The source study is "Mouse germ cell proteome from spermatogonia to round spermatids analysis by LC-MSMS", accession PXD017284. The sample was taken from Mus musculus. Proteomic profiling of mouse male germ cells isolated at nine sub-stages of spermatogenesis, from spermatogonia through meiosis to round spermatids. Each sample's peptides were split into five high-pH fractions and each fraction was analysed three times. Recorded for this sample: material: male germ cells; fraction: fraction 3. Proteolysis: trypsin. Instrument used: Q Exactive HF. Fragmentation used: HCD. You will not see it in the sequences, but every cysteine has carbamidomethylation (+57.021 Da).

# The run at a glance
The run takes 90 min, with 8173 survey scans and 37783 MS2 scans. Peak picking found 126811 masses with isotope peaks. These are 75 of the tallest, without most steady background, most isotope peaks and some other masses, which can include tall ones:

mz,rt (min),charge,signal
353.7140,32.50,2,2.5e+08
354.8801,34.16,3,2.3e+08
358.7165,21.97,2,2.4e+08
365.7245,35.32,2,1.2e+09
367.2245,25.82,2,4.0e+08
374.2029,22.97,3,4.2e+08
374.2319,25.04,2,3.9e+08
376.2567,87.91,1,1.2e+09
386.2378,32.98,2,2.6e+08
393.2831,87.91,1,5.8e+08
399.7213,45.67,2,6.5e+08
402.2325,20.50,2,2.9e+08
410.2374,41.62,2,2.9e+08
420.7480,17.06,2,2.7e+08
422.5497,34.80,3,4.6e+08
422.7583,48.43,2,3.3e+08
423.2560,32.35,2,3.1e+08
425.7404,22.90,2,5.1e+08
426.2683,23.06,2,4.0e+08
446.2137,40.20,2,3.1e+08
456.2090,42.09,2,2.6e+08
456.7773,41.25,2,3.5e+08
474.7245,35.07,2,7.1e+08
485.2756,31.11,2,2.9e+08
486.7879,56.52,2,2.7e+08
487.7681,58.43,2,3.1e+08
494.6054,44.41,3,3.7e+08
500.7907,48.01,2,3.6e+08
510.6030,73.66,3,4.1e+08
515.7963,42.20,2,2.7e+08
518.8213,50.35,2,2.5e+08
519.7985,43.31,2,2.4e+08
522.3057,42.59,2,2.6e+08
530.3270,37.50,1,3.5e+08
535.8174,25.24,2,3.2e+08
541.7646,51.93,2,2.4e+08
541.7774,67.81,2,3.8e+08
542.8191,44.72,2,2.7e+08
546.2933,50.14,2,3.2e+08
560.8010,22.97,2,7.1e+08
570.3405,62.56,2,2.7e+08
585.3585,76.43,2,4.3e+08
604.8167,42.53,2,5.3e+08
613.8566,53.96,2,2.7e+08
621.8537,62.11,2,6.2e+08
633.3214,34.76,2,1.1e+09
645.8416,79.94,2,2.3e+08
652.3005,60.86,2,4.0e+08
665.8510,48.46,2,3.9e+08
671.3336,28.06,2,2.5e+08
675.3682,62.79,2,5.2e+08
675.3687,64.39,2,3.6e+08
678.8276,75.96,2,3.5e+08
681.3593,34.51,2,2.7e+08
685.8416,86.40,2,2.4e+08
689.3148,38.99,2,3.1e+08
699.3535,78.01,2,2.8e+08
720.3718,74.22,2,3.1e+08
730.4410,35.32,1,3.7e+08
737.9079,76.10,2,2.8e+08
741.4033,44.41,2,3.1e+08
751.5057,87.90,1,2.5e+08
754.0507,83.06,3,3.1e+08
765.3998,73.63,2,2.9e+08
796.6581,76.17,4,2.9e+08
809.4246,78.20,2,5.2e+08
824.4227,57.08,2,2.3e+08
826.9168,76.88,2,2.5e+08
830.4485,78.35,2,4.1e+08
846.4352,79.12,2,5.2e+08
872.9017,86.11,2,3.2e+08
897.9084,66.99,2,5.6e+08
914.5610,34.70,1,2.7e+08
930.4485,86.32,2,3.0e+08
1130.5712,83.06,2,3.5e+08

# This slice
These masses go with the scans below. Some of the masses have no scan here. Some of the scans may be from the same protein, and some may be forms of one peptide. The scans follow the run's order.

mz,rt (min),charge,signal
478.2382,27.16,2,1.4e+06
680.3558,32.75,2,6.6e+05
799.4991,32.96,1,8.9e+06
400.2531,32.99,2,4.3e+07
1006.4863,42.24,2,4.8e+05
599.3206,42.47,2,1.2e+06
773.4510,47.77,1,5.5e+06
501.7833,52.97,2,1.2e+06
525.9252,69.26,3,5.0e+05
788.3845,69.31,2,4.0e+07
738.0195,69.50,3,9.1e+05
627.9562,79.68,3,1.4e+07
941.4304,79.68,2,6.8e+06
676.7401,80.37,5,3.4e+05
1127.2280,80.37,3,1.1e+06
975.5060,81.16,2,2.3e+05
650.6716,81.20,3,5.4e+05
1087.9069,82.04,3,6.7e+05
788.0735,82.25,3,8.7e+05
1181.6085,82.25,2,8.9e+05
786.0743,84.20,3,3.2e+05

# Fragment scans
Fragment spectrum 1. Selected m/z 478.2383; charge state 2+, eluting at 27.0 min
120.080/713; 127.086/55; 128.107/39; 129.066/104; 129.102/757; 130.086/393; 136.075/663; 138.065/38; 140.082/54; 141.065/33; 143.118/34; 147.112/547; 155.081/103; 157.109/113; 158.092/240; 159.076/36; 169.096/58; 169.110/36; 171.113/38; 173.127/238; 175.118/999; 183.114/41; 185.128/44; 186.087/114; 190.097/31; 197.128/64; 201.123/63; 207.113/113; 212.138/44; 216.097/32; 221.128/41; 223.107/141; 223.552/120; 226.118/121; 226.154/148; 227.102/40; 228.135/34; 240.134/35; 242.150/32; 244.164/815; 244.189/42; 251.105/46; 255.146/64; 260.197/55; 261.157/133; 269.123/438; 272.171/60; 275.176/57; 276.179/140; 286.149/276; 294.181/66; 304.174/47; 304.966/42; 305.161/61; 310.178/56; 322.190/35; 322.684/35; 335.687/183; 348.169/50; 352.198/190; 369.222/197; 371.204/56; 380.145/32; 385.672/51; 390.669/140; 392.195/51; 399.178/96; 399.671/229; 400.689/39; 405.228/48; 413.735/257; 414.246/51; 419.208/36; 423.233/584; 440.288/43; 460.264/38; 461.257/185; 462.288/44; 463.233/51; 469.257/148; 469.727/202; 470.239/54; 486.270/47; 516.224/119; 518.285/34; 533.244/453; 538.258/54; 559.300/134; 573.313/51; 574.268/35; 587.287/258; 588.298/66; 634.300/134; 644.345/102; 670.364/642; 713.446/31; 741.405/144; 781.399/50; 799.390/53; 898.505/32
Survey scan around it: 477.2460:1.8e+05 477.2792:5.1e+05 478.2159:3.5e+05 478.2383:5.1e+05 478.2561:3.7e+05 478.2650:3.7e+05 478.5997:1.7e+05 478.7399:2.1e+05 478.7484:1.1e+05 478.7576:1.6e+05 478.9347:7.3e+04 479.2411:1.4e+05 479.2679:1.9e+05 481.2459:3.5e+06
Assigned peaks: 175.12 = y1 +R; 322.19 = y2 +F; 423.23 = y3 +T; 538.26 = y4 +N[Deamidated]; 533.24 = b5; 634.30 = b6 +T; 157.11 = y1-H2O; 158.09 = y1-NH3; 304.17 = y2-H2O; 305.16 = y2-NH3; 405.23 = y3-H2O; 516.22 = b5-NH3; 469.73 = precursor-NH3 2+; 120.08 = Imm-F
What it could be:
1. RGGFN[Deamidated]TFR: 98%
Source protein: Probable ATP-dependent RNA helicase DDX5 (Ddx5, Q61656)

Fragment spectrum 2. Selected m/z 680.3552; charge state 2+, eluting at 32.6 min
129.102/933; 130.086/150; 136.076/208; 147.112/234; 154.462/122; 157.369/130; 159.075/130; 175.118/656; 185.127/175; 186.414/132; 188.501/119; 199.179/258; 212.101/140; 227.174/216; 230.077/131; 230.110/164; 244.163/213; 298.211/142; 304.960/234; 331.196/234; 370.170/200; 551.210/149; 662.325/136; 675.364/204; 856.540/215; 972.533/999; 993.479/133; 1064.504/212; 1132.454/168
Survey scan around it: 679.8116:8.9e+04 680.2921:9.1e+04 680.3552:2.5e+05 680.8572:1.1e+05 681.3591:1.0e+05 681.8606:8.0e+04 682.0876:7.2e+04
Assigned peaks: 147.11 = y1 +K; 244.16 = y2 +P; 331.20 = y3 +S; 675.36 = y7; 972.53 = y10 +PSL; 159.08 = b2 +AS; 230.11 = b3 +A; 129.10 = y1-H2O; 130.09 = y1-NH3; 212.10 = b3-H2O; 370.17 = b5-H2O
What it could be:
1. ASAGTPSLSTGVSPK: 99%
Source protein: Histone-lysine N-methyltransferase, H3 lysine-79 specific (Dot1l, Q6XZL8)

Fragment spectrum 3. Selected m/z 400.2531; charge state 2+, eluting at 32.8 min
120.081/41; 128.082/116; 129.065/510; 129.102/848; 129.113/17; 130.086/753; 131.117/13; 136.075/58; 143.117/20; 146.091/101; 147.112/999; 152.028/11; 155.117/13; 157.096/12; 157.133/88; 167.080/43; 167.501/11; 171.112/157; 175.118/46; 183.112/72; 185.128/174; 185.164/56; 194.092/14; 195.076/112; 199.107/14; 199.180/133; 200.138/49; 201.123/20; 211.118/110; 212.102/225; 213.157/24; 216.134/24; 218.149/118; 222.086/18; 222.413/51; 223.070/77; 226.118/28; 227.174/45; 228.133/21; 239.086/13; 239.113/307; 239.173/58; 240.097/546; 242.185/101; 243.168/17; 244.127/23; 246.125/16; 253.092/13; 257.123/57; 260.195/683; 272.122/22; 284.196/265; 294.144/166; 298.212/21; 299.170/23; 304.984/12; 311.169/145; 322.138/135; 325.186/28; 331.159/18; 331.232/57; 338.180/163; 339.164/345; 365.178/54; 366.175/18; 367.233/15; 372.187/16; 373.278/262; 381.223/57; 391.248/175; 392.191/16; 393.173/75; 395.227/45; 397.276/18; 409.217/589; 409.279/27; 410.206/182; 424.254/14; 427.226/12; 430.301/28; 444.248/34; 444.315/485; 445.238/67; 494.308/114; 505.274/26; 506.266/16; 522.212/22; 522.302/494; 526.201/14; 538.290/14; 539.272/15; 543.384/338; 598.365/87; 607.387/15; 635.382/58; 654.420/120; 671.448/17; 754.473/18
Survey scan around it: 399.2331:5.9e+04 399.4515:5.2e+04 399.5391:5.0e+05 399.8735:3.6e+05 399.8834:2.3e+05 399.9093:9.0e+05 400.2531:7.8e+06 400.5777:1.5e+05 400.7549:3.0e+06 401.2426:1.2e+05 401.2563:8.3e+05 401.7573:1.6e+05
Assigned peaks: 147.11 = y1 +K; 260.20 = y2 +L; 373.28 = y3 +L; 444.32 = y4 +A; 543.38 = y5 +V; 671.45 = y6 +Q; 257.12 = b2 +QQ; 427.23 = b4 +VA; 129.10 = y1-H2O; 130.09 = y1-NH3; 242.19 = y2-H2O; 243.17 = y2-NH3; 654.42 = y6-NH3; 239.11 = b2-H2O; 240.10 = b2-NH3; 338.18 = b3-H2O; 339.16 = b3-NH3; 409.22 = b4-H2O; 522.30 = b5-H2O; 635.38 = b6-H2O; 391.25 = precursor-H2O 2+; 143.12 = internal VA-CO; 157.13 = internal AL-CO; 171.11 = internal VA; 185.13 = internal AL; 199.18 = internal LL-CO; 200.14 = internal QV-CO; 227.17 = internal LL; 228.13 = internal QV; 284.20 = internal VAL; 298.21 = internal ALL; 299.17 = internal QVA; 397.28 = internal VALL
What it could be:
1. QQVALLK: 99%
Source protein: Aminoacyl tRNA synthase complex-interacting multifunctional protein 1 (Aimp1, P31230)

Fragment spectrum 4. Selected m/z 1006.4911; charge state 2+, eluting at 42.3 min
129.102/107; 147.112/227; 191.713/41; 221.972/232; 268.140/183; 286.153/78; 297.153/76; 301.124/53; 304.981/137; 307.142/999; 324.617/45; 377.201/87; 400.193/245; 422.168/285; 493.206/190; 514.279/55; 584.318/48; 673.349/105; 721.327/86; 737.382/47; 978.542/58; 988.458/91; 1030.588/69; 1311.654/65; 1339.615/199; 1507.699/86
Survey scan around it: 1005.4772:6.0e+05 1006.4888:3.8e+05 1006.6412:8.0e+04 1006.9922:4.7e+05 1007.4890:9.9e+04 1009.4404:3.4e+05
Assigned peaks: 147.11 = y1 +K; 377.20 = y3 +TE; 673.35 = y6 +PAQ; 268.14 = b2 +[Gln->pyro-Glu]-QR; 737.38 = b7; 978.54 = b9 +LQ; 129.10 = y1-H2O
What it could be:
1. [Gln->pyro-Glu]-QRPLTASLQCNSPAQTEK: 90%
Source protein: CGG triplet repeat-binding protein 1 (Cggbp1, Q8BHG9)

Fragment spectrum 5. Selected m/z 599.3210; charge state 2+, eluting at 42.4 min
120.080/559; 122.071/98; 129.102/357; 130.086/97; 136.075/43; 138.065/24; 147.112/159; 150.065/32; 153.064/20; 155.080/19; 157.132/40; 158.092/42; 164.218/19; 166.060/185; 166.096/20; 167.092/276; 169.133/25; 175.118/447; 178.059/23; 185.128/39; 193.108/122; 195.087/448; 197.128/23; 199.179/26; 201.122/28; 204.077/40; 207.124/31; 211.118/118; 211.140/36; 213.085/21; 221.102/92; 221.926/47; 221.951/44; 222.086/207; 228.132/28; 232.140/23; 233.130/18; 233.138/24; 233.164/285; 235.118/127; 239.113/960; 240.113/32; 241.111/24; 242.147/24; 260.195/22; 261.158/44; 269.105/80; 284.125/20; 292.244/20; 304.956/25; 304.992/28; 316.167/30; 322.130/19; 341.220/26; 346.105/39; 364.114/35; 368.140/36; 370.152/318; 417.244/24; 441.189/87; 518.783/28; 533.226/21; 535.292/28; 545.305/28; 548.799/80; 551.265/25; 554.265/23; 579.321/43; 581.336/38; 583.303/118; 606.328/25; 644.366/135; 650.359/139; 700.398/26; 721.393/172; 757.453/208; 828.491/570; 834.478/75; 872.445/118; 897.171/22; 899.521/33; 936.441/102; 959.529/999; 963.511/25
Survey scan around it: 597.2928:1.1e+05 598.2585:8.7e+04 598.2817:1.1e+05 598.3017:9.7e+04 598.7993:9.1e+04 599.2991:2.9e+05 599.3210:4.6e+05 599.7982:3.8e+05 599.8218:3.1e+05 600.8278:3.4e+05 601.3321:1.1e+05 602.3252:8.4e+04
Assigned peaks: 175.12 = y1 +R; 417.24 = y3 +LE; 545.31 = y4 +Q; 644.37 = y5 +V; 757.45 = y6 +L; 828.49 = y7 +A; 959.53 = y8 +M; 548.80 = y9 2+ +H; 239.11 = b2 +TH; 370.15 = b3 +M; 441.19 = b4 +A; 158.09 = y1-NH3; 221.10 = b2-H2O; 211.12 = a2; 157.13 = internal AL-CO; 185.13 = internal AL; 228.13 = internal VQ; 241.11 = internal HM-CO; 242.15 = internal QL; 269.11 = internal HM; 316.17 = internal MAL; 341.22 = internal LVQ
What it could be:
1. THMALVQLER: 99%
Source protein: NAD-dependent protein deacylase sirtuin-6 (Sirt6, P59941)

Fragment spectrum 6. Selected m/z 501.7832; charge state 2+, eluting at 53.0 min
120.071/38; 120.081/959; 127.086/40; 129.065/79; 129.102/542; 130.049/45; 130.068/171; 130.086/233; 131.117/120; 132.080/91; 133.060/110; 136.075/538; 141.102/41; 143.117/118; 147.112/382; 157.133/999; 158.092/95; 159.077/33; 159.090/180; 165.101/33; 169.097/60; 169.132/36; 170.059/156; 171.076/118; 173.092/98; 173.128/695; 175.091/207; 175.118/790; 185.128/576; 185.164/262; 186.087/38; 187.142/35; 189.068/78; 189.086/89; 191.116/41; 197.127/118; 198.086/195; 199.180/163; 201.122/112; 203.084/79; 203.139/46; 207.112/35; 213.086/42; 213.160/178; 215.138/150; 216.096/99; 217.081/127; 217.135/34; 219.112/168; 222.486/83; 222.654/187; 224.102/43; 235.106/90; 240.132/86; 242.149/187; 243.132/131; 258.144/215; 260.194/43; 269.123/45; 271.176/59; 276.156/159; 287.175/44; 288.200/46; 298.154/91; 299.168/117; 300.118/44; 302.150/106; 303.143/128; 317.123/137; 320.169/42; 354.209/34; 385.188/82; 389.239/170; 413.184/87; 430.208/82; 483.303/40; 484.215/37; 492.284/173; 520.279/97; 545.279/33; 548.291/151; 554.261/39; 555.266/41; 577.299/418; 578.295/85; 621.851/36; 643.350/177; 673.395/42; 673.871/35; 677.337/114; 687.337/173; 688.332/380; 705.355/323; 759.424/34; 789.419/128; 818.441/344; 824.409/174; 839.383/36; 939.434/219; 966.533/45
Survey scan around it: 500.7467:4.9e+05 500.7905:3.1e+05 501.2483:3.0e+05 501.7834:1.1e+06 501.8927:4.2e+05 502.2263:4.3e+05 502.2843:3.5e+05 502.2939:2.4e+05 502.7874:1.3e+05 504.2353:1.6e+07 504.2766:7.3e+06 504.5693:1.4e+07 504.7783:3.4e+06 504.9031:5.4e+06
Assigned peaks: 147.11 = y1 +K; 276.16 = y2 +E; 389.24 = y3 +L; 520.28 = y4 +M; 577.30 = y5 +G; 705.36 = y6 +Q; 818.44 = y7 +I; 185.13 = b2 +AL; 129.10 = y1-H2O; 130.09 = y1-NH3; 258.14 = y2-H2O; 688.33 = y6-NH3; 157.13 = a2; 299.17 = internal IQG; 302.15 = internal GML; 430.21 = internal IQGM
What it could be:
1. ALIQGMLEK: 99%
Source protein: BLOC-2 complex member HPS5 (Hps5, P59438)
Probably co-isolated: MAGSAFDFENMKR [z=3] - 175.12 = y1; 203.08 = b2; 548.29 = y4; 677.34 = y5; 824.41 = y6; 939.43 = y7

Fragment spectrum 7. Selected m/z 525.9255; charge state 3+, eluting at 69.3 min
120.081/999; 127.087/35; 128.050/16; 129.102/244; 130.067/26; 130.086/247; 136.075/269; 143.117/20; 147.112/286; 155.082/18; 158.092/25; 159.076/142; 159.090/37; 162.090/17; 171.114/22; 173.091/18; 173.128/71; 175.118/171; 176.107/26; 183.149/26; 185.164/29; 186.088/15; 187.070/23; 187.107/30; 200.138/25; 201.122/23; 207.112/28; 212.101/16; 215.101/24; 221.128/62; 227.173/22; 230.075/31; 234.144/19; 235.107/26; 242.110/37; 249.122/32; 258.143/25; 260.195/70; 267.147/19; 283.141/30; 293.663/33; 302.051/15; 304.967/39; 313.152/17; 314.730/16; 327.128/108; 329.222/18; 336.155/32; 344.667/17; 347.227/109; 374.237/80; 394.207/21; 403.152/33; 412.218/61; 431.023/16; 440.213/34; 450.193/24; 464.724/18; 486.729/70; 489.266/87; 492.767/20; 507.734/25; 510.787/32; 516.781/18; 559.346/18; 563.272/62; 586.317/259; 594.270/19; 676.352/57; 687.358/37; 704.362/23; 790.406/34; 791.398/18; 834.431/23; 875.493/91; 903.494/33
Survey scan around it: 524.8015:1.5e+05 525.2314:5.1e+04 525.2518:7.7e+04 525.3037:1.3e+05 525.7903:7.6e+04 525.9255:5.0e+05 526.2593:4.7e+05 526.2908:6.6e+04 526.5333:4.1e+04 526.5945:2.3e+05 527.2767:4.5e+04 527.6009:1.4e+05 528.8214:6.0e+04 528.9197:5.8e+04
Assigned peaks: 147.11 = y1 +K; 260.20 = y2 +I; 374.24 = y3 +N; 489.27 = y4 +N[Deamidated]; 586.32 = y5 +P; 293.66 = y5 2+; 687.36 = y6 +T; 834.43 = y7 +F; 159.08 = b2 +TG; 129.10 = y1-H2O; 130.09 = y1-NH3; 242.11 = b3-H2O; 313.15 = b4-H2O; 155.08 = internal TA-H2O; 173.09 = internal TA; 207.11 = internal AY-CO; 221.13 = internal TF-CO; 230.08 = internal N[Deamidated]N; 235.11 = internal AY; 249.12 = internal TF; 327.13 = internal PN[Deamidated]N; 336.16 = internal TAY; 440.21 = internal PN[Deamidated]NI; 120.08 = Imm-F; 136.08 = Imm-Y
What it could be:
1. TGTAYTFFTPN[Deamidated]NIK: 95%
Source protein: Probable ATP-dependent RNA helicase DDX5 (Ddx5, Q61656)

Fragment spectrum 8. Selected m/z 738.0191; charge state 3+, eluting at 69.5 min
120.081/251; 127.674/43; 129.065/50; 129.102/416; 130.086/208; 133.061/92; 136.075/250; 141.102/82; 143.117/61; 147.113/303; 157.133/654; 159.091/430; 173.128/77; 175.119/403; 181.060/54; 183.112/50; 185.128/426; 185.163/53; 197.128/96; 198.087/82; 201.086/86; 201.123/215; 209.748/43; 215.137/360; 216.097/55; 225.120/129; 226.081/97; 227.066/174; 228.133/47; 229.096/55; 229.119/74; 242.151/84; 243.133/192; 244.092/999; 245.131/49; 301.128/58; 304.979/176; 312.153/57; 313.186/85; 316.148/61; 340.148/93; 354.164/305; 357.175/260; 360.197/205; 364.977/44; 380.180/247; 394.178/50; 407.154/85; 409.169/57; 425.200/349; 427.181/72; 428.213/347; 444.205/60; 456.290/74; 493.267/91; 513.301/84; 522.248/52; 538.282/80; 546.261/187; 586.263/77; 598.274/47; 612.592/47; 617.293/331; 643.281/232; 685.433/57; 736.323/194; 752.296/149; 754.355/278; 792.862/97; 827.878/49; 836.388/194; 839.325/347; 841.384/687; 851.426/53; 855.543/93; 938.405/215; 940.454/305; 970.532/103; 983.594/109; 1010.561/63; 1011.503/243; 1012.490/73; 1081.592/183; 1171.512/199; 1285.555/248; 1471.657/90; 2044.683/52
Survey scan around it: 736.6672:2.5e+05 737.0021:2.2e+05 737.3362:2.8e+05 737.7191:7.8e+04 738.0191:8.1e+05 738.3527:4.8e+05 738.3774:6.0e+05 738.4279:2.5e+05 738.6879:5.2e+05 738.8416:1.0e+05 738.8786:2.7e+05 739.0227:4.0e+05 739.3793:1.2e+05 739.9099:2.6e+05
Assigned peaks: 175.12 = y1 +R; 360.20 = y3 +QG; 546.26 = y5 +GE; 617.29 = y6 +A; 754.36 = y7 +H; 841.38 = y8 +S; 940.45 = y9 +V; 1011.50 = y10 +A; 1171.51 = y11 +C; 586.26 = y11 2+; 1285.56 = y12 +N; 643.28 = y12 2+; 1471.66 = y13 +W; 736.32 = y13 2+; 792.86 = y14 2+ +L; 836.39 = y15 2+ +S; 185.13 = b2 +AL; 313.19 = b3 +Q; 428.21 = b4 +D; 827.88 = y15-NH3 2+; 157.13 = a2; 129.07 = internal AG; 173.13 = internal IS-CO; 183.11 = internal IS-H2O; 201.12 = internal IS; 216.10 = internal QD-CO; 229.12 = internal DI; 242.15 = internal LQ; 244.09 = internal QD; 301.13 = internal WN; 316.15 = internal DIS; 357.18 = internal LQD; 444.21 = internal QDIS; 159.09 = Imm-W
What it could be:
1. ALQDISLWNCAVSHAGEQGR: 99%
Source protein: Tubulin-specific chaperone E (Tbce, Q8CIV8)

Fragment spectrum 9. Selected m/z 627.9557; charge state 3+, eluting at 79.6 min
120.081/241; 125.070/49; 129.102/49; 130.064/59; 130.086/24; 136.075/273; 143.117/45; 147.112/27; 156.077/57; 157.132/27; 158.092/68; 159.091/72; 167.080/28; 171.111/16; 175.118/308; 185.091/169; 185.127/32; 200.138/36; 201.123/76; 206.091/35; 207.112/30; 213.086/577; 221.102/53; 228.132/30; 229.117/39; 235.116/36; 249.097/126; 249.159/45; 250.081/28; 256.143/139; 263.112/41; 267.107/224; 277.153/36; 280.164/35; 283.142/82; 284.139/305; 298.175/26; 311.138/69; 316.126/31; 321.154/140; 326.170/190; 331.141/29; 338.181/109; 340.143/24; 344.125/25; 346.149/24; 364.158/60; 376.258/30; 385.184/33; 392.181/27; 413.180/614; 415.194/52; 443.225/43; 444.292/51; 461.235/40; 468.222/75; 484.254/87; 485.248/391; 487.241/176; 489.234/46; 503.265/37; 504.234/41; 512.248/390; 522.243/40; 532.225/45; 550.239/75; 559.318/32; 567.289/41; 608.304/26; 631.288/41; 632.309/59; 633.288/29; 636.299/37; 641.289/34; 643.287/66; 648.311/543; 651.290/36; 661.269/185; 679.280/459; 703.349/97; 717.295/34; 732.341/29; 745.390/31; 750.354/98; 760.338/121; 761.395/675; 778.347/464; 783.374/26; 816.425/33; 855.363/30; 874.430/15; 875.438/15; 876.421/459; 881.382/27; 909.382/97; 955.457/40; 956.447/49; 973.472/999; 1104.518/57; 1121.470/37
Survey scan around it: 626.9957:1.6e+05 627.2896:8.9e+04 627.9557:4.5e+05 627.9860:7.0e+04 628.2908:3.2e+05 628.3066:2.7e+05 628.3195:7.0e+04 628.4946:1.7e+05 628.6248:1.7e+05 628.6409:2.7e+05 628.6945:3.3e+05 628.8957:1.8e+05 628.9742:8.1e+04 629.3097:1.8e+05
Assigned peaks: 175.12 = y1 +R; 338.18 = y2 +Y; 485.25 = y3 +F; 648.31 = y4 +Y; 761.40 = y5 +L; 876.42 = y6 +D; 973.47 = y7 +P; 487.24 = y7 2+; 1104.52 = y8 +M; 267.11 = b2 +EH; 364.16 = b3 +P; 550.24 = b4 +W; 679.28 = b5 +E; 340.14 = b5 2+; 778.35 = b6 +V; 909.38 = b7 +M; 1121.47 = b9 +PD; 158.09 = y1-NH3; 321.15 = y2-NH3; 468.22 = y3-NH3; 631.29 = y4-NH3; 955.46 = y7-H2O; 956.45 = y7-NH3; 249.10 = b2-H2O; 346.15 = b3-H2O; 532.23 = b4-H2O; 661.27 = b5-H2O; 331.14 = b5-H2O 2+; 760.34 = b6-H2O; 522.24 = a4; 651.29 = a5; 750.35 = a6; 185.09 = internal PD-CO; 201.12 = internal EV-CO; 213.09 = internal PD; 229.12 = internal EV; 235.12 = internal HP; 249.16 = internal LY-CO; 256.14 = internal PW-CO; 277.15 = internal LY; 283.14 = internal YF-CO; 284.14 = internal PW; 311.14 = internal YF; 316.13 = internal WE; 326.17 = internal PDL; 344.13 = internal MPD; 392.18 = internal DLY; 413.18 = internal PWE; 415.19 = internal WEV; 489.23 = internal PDLY; 512.25 = internal PWEV; 636.30 = internal PDLYF; 643.29 = internal PWEVM; 120.08 = Imm-F; 136.08 = Imm-Y; 159.09 = Imm-W
What it could be:
1. EHPWEVMPDLYFYR: 99%
Source protein: Small ribosomal subunit protein uS2 (Rpsa, P14206)

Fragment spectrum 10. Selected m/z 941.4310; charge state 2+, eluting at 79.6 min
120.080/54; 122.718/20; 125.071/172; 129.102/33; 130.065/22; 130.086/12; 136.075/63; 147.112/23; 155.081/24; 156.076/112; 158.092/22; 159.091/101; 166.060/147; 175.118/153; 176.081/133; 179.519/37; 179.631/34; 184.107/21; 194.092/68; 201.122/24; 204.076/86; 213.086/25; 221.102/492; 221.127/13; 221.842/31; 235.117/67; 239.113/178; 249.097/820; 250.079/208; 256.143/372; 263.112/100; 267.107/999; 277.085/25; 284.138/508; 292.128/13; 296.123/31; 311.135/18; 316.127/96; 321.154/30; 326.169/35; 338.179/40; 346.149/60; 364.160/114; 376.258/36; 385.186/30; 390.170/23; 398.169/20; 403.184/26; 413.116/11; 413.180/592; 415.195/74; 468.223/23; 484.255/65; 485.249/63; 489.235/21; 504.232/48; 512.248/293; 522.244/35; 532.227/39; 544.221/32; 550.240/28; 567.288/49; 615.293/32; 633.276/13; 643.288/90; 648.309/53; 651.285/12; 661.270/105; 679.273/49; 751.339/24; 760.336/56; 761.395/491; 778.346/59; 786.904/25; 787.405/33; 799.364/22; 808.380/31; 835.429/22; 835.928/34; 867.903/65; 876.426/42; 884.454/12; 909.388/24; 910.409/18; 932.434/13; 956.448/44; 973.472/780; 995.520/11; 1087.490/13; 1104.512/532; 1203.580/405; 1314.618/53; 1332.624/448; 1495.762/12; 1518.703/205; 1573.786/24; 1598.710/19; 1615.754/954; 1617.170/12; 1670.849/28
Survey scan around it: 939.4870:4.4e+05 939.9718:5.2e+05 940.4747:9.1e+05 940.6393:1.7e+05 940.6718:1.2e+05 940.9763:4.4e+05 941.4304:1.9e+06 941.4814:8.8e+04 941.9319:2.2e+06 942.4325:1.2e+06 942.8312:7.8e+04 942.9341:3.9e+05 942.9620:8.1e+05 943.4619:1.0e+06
Same neutral mass as scan 9, in a different charge state and at about the same time. The peaks in common include scan 9's y1, y2, y3, y4, y5, y6, y7 and y8.
Assigned peaks: 175.12 = y1 +R; 338.18 = y2 +Y; 485.25 = y3 +F; 648.31 = y4 +Y; 761.40 = y5 +L; 876.43 = y6 +D; 973.47 = y7 +P; 1104.51 = y8 +M; 1203.58 = y9 +V; 1332.62 = y10 +E; 1518.70 = y11 +W; 1615.75 = y12 +P; 808.38 = y12 2+; 267.11 = b2 +EH; 364.16 = b3 +P; 550.24 = b4 +W; 679.27 = b5 +E; 778.35 = b6 +V; 909.39 = b7 +M; 158.09 = y1-NH3; 321.15 = y2-NH3; 468.22 = y3-NH3; 956.45 = y7-NH3; 1087.49 = y8-NH3; 1314.62 = y10-H2O; 751.34 = y11-NH3 2+; 867.90 = y13-H2O 2+; 249.10 = b2-H2O; 346.15 = b3-H2O; 532.23 = b4-H2O; 661.27 = b5-H2O; 760.34 = b6-H2O; 239.11 = a2; 522.24 = a4; 651.29 = a5; 932.43 = precursor-H2O 2+; 213.09 = internal PD; 235.12 = internal HP; 256.14 = internal PW-CO; 284.14 = internal PW; 311.14 = internal YF; 316.13 = internal WE; 326.17 = internal PDL; 413.18 = internal PWE; 415.20 = internal WEV; 489.24 = internal PDLY; 512.25 = internal PWEV; 643.29 = internal PWEVM; 799.36 = internal PDLYFY; 120.08 = Imm-F; 136.08 = Imm-Y; 159.09 = Imm-W
What it could be:
1. EHPWEVMPDLYFYR: 99%
Source protein: Small ribosomal subunit protein uS2 (Rpsa, P14206)

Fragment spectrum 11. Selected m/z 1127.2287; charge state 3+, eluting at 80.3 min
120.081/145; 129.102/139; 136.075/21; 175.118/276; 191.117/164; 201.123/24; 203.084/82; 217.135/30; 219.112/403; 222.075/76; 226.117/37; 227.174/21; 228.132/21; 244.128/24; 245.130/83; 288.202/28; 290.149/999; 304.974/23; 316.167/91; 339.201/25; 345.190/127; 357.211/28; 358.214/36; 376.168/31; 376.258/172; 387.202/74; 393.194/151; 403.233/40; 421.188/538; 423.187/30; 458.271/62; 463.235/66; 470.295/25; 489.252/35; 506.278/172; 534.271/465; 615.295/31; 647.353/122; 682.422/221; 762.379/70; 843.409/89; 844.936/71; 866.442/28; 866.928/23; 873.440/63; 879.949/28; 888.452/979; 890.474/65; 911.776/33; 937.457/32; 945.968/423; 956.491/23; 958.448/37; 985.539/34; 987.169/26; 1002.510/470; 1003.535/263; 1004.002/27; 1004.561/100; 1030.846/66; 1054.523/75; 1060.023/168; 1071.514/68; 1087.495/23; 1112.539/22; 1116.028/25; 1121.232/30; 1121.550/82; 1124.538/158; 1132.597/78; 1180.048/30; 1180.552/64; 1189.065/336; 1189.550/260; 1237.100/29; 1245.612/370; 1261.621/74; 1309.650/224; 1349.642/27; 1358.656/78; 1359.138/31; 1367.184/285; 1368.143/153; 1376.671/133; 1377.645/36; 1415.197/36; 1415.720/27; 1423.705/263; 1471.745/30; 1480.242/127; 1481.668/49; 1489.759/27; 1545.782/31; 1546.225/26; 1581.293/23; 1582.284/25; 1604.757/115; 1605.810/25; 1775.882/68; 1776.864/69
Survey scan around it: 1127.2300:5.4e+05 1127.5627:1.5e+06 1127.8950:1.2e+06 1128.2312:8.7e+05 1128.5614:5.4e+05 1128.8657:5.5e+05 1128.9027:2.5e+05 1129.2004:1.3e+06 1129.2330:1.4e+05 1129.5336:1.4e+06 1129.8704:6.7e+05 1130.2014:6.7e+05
Assigned peaks: 175.12 = y1 +R; 288.20 = y2 +L; 682.42 = y6; 844.94 = y16 2+; 1775.88 = y17 +S; 888.45 = y17 2+; 945.97 = y18 2+ +N[Deamidated]; 1002.51 = y19 2+ +I; 1060.02 = y20 2+ +D; 1124.54 = y21 2+ +E; 1189.07 = y22 2+ +E; 1245.61 = y23 2+ +L; 1309.65 = y24 2+ +K; 1367.18 = y25 2+ +D; 1423.71 = y26 2+ +I; 1480.24 = y27 2+ +I; 1545.78 = y28 2+ +M; 1030.85 = y28 3+; 1581.29 = y29 2+ +A; 1054.52 = y29 3+; 219.11 = b2 +AF; 290.15 = b3 +A; 421.19 = b4 +M; 534.27 = b5 +I; 647.35 = b6 +I; 762.38 = b7 +D; 890.47 = b8 +K; 1132.60 = b10 +LE; 1376.67 = b12 +ED; 1489.76 = b13 +I; 1349.64 = b25 2+; 879.95 = y17-NH3 2+; 937.46 = y18-NH3 2+; 1116.03 = y21-NH3 2+; 1180.05 = y22-H2O 2+; 1180.55 = y22-NH3 2+; 1237.10 = y23-NH3 2+; 1415.20 = y26-NH3 2+; 873.44 = b8-NH3; 985.54 = b9-H2O; 1358.66 = b12-H2O; 1471.75 = b13-H2O; 191.12 = a2; 393.19 = a4; 506.28 = a5; 1121.23 = precursor-H2O 3+; 1121.55 = precursor-NH3 3+; 201.12 = internal VT; 203.08 = internal AM; 217.14 = internal MI-CO; 227.17 = internal II; 244.13 = internal DK; 245.13 = internal MI; 316.17 = internal AMI; 357.21 = internal IDK; 358.21 = internal MII; 463.24 = internal FAMI; 470.30 = internal IIDK; 120.08 = Imm-F
What it could be:
1. AFAMIIDKLEEDIN[Deamidated]SSMTNSTAASRPPVTLR: 99%
Source protein: Poly(rC)-binding protein 1 (Pcbp1, P60335)

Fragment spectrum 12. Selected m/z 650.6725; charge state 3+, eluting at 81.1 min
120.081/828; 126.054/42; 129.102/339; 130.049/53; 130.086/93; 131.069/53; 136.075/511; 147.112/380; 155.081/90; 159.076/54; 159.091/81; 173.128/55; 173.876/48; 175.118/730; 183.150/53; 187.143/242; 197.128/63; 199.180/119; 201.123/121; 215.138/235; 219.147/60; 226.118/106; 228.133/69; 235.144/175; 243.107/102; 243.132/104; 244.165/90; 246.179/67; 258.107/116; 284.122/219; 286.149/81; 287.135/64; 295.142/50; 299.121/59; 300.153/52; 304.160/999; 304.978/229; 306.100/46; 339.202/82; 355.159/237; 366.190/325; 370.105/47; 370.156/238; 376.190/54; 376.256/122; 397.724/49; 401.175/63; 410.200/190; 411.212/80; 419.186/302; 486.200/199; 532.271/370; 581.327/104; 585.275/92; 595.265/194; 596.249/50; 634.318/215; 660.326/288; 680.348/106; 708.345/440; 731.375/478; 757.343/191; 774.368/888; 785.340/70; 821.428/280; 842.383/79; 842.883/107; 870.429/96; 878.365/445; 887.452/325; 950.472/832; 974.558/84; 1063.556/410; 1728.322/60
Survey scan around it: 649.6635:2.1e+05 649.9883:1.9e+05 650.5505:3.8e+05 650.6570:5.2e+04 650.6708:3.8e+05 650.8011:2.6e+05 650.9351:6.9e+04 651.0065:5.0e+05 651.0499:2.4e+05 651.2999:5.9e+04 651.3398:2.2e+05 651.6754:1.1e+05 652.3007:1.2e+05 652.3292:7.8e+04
Assigned peaks: 175.12 = y1 +R; 304.16 = y2 +E; 419.19 = y3 +D; 532.27 = y4 +L; 660.33 = y5 +Q; 774.37 = y6 +N; 887.45 = y7 +L; 370.16 = b3 +TMH; 595.27 = b5 +PQ; 708.35 = b6 +L; 821.43 = b7 +L; 950.47 = b8 +E; 1063.56 = b9 +L; 286.15 = y2-H2O; 287.14 = y2-NH3; 401.18 = y3-H2O; 757.34 = y6-NH3; 870.43 = y7-NH3; 680.35 = a6; 215.14 = internal LE-CO; 226.12 = internal PQ; 228.13 = internal LN; 243.11 = internal NQ; 243.13 = internal LE; 339.20 = internal PQL; 581.33 = internal PQLLE
What it could be:
1. TMHPQLLELLNQLDER: 99%
Source protein: Hepatocyte growth factor-regulated tyrosine kinase substrate (Hgs, Q99LI8)

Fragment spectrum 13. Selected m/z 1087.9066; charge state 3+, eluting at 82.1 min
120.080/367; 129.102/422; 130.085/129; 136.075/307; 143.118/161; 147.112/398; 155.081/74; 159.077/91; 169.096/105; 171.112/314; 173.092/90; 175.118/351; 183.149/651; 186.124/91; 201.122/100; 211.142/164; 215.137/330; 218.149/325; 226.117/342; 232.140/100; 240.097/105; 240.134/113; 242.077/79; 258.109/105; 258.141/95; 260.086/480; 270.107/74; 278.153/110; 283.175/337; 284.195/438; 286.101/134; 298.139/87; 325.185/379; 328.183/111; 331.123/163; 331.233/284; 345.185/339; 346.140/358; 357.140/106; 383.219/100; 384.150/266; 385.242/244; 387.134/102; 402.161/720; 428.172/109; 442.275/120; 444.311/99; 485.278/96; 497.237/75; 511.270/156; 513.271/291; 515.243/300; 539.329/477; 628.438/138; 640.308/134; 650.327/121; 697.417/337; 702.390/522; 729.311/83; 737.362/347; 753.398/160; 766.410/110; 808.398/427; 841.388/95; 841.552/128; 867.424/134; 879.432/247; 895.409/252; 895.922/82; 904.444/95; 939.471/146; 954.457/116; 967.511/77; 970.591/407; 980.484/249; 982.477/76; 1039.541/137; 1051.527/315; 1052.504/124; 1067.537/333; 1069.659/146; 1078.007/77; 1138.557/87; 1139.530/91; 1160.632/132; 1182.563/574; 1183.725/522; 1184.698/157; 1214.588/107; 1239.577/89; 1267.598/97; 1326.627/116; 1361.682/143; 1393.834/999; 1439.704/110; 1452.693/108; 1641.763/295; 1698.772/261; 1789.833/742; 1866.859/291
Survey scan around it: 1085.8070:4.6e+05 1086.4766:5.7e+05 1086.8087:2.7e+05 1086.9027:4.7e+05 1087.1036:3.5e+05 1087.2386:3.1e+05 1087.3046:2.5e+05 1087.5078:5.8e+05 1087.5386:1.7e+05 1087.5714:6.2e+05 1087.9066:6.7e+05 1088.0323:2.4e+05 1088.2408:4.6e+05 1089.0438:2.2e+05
Assigned peaks: 147.11 = y1 +K; 218.15 = y2 +A; 331.23 = y3 +L; 444.31 = y4 +L; 628.44 = y6 +AL; 841.55 = y8 +NV; 970.59 = y9 +E; 1069.66 = y10 +V; 1183.73 = y11 +N; 1393.83 = y13 +PI; 697.42 = y13 2+; 345.19 = b3 +STR; 513.27 = b5 +PA; 867.42 = b8 +PQE; 954.46 = b9 +S; 1067.54 = b10 +L; 1182.56 = b11 +N[Deamidated]; 1239.58 = b12 +G; 1326.63 = b13 +S; 1439.70 = b14 +L; 1641.76 = b16 +SD; 1698.77 = b17 +G; 1866.86 = b19 +PA; 982.48 = b20 2+ +P; 129.10 = y1-H2O; 130.09 = y1-NH3; 201.12 = y2-NH3; 841.39 = b17-NH3 2+; 485.28 = a5; 1039.54 = a10; 226.12 = internal GPA; 240.13 = internal GSL-H2O; 242.08 = internal N[Deamidated]GS-H2O; 258.14 = internal GSL; 260.09 = internal N[Deamidated]GS; 270.11 = internal DGP; 284.20 = internal VAL; 325.19 = internal PIN; 357.14 = internal SDGP
What it could be:
1. STRPAPQESLN[Deamidated]GSLSDGPAPINVENVALLLAK with an M+2 precursor: 90%
Source protein: BLOC-2 complex member HPS5 (Hps5, P59438)

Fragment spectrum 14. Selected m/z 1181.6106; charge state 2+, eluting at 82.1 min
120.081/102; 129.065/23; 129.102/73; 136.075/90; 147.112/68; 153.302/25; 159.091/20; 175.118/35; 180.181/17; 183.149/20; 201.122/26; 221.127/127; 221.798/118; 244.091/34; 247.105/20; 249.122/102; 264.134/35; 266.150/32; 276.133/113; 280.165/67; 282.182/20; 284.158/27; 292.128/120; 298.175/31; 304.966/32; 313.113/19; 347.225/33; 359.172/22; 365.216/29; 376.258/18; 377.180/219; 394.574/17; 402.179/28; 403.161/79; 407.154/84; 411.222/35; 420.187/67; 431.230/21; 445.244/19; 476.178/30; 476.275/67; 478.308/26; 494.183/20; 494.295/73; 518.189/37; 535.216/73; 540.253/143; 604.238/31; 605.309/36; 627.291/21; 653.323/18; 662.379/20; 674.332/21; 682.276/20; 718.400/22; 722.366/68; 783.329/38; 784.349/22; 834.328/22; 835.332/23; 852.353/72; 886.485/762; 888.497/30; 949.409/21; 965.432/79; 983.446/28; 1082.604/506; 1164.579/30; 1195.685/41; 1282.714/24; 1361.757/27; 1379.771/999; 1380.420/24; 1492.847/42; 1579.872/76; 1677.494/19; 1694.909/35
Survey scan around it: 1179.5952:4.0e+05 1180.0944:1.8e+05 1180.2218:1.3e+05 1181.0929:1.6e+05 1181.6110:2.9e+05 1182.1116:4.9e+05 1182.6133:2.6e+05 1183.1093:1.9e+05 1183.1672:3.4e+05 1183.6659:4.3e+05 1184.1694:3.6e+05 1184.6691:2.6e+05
Assigned peaks: 147.11 = y1 +K; 347.23 = y3 +SL; 476.28 = y4 +E; 605.31 = y5 +E; 718.40 = y6 +L; 886.49 = y8 +PA; 1082.60 = y10 +PV; 1195.69 = y11 +L; 1282.71 = y12 +S; 1379.77 = y13 +P; 1492.85 = y14 +L; 1579.87 = y15 +S; 1694.91 = y16 +D; 249.12 = b2 +TF; 377.18 = b3 +Q; 540.25 = b4 +Y; 783.33 = b6 +QD; 983.45 = b8 +SL; 129.10 = y1-H2O; 1361.76 = y13-H2O; 359.17 = b3-H2O; 852.35 = b7-H2O; 965.43 = b8-H2O; 221.13 = a2; 201.12 = internal SL; 244.09 = internal QD; 264.13 = internal QY-CO; 276.13 = internal FQ; 280.17 = internal SLP-H2O; 282.18 = internal PAL; 292.13 = internal QY; 298.18 = internal SLP; 365.22 = internal PVPA; 407.15 = internal YQD; 411.22 = internal PALE; 420.19 = internal QYQ; 494.18 = internal YQDS; 494.30 = internal PSLPV; 535.22 = internal QYQD; 627.29 = internal PALEES; 120.08 = Imm-F; 136.08 = Imm-Y
What it could be:
1. TFQYQDSLPSLPVPALEESLK: 99%
Source protein: Peroxisomal carnitine O-octanoyltransferase (Crot, Q9DC50)

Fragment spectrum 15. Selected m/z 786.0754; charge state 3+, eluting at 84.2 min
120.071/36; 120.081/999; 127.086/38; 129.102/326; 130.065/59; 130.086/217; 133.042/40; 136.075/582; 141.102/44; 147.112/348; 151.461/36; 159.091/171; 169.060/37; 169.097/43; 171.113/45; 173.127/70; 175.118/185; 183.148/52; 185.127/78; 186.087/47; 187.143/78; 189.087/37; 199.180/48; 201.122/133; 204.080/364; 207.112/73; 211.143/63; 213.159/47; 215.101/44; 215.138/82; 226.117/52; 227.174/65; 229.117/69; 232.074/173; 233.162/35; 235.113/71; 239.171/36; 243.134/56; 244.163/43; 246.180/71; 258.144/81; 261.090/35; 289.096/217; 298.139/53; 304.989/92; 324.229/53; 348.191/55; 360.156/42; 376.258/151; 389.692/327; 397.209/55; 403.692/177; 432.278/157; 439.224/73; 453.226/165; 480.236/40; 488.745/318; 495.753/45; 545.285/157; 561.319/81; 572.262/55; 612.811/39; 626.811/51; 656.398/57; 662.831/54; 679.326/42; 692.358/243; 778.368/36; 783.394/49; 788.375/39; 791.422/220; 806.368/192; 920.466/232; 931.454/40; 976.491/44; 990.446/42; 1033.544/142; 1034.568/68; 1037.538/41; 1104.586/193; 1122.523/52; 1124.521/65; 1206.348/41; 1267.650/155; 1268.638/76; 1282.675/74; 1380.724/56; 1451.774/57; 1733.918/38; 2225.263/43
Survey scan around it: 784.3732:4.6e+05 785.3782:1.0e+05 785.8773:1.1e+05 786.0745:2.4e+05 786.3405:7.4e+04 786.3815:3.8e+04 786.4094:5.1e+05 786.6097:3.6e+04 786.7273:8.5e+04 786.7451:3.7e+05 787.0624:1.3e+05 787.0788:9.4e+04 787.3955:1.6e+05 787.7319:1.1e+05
Assigned peaks: 147.11 = y1 +K; 246.18 = y2 +V; 173.13 = y3 2+ +V; 432.28 = y4 +S; 561.32 = y5 +E; 692.36 = y6 +M; 791.42 = y7 +V; 920.47 = y8 +E; 1033.54 = y9 +L; 1104.59 = y10 +A; 1267.65 = y11 +Y; 1380.72 = y12 +L; 1451.77 = y13 +A; 215.10 = b2 +VN[Deamidated]; 572.26 = b5 +DKN; 806.37 = b7 +PH; 403.69 = b7 2+; 453.23 = b8 2+ +V; 976.49 = b9 +A; 488.75 = b9 2+; 545.29 = b10 2+ +L; 626.81 = b11 2+ +Y; 783.39 = b14 2+ +ALE; 129.10 = y1-H2O; 130.09 = y1-NH3; 788.38 = b7-H2O; 480.24 = b9-NH3 2+; 171.11 = internal VA; 185.13 = internal AL; 201.12 = internal EV-CO; 215.14 = internal LE-CO; 229.12 = internal EV; 243.13 = internal LE; 261.09 = internal ME; 348.19 = internal ALY; 360.16 = internal EVM; 136.08 = Imm-Y
What it could be:
1. VN[Deamidated]DKNPHVALYALEVMESVVK: 95%
Source protein: Hepatocyte growth factor-regulated tyrosine kinase substrate (Hgs, Q99LI8)

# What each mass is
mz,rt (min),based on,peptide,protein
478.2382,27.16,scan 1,RGGFN[Deamidated]TFR,Ddx5
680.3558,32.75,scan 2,ASAGTPSLSTGVSPK,Dot1l
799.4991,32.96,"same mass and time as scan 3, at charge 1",QQVALLK,Aimp1
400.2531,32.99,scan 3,QQVALLK,Aimp1
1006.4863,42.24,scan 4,[Gln->pyro-Glu]-QRPLTASLQCNSPAQTEK,Cggbp1
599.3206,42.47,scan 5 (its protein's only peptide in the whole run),THMALVQLER,Sirt6 (rests on one peptide)
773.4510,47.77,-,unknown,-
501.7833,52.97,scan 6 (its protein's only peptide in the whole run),ALIQGMLEK,Hps5 (rests on one peptide)
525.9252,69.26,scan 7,TGTAYTFFTPN[Deamidated]NIK,Ddx5
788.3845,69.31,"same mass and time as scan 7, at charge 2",TGTAYTFFTPN[Deamidated]NIK,Ddx5
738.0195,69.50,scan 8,ALQDISLWNCAVSHAGEQGR,Tbce
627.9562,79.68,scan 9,EHPWEVMPDLYFYR,Rpsa
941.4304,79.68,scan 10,EHPWEVMPDLYFYR,Rpsa
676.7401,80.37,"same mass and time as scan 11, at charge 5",AFAMIIDKLEEDIN[Deamidated]SSMTNSTAASRPPVTLR,Pcbp1
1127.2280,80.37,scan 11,AFAMIIDKLEEDIN[Deamidated]SSMTNSTAASRPPVTLR,Pcbp1
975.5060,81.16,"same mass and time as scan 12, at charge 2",TMHPQLLELLNQLDER,Hgs
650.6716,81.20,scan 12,TMHPQLLELLNQLDER,Hgs
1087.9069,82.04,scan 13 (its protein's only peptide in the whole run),STRPAPQESLN[Deamidated]GSLSDGPAPINVENVALLLAK with an M+2 precursor,Hps5 (rests on one peptide)
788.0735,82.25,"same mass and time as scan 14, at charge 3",TFQYQDSLPSLPVPALEESLK,Crot
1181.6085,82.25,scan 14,TFQYQDSLPSLPVPALEESLK,Crot
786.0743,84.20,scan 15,VN[Deamidated]DKNPHVALYALEVMESVVK,Hgs

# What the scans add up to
- Scans 1 and 7: 2 peptides of Probable ATP-dependent RNA helicase DDX5 (Ddx5, Q61656). These scans cover residues 438-451 and 502-509 of its 614 residues.
- Scans 6 and 13: 2 peptides of BLOC-2 complex member HPS5 (Hps5, P59438). These scans cover residues 1037-1068 and 1108-1116 of its 1126 residues.
- Scans 12 and 15: 2 peptides of Hepatocyte growth factor-regulated tyrosine kinase substrate (Hgs, Q99LI8). These scans cover residues 53-73 and 446-461 of its 775 residues.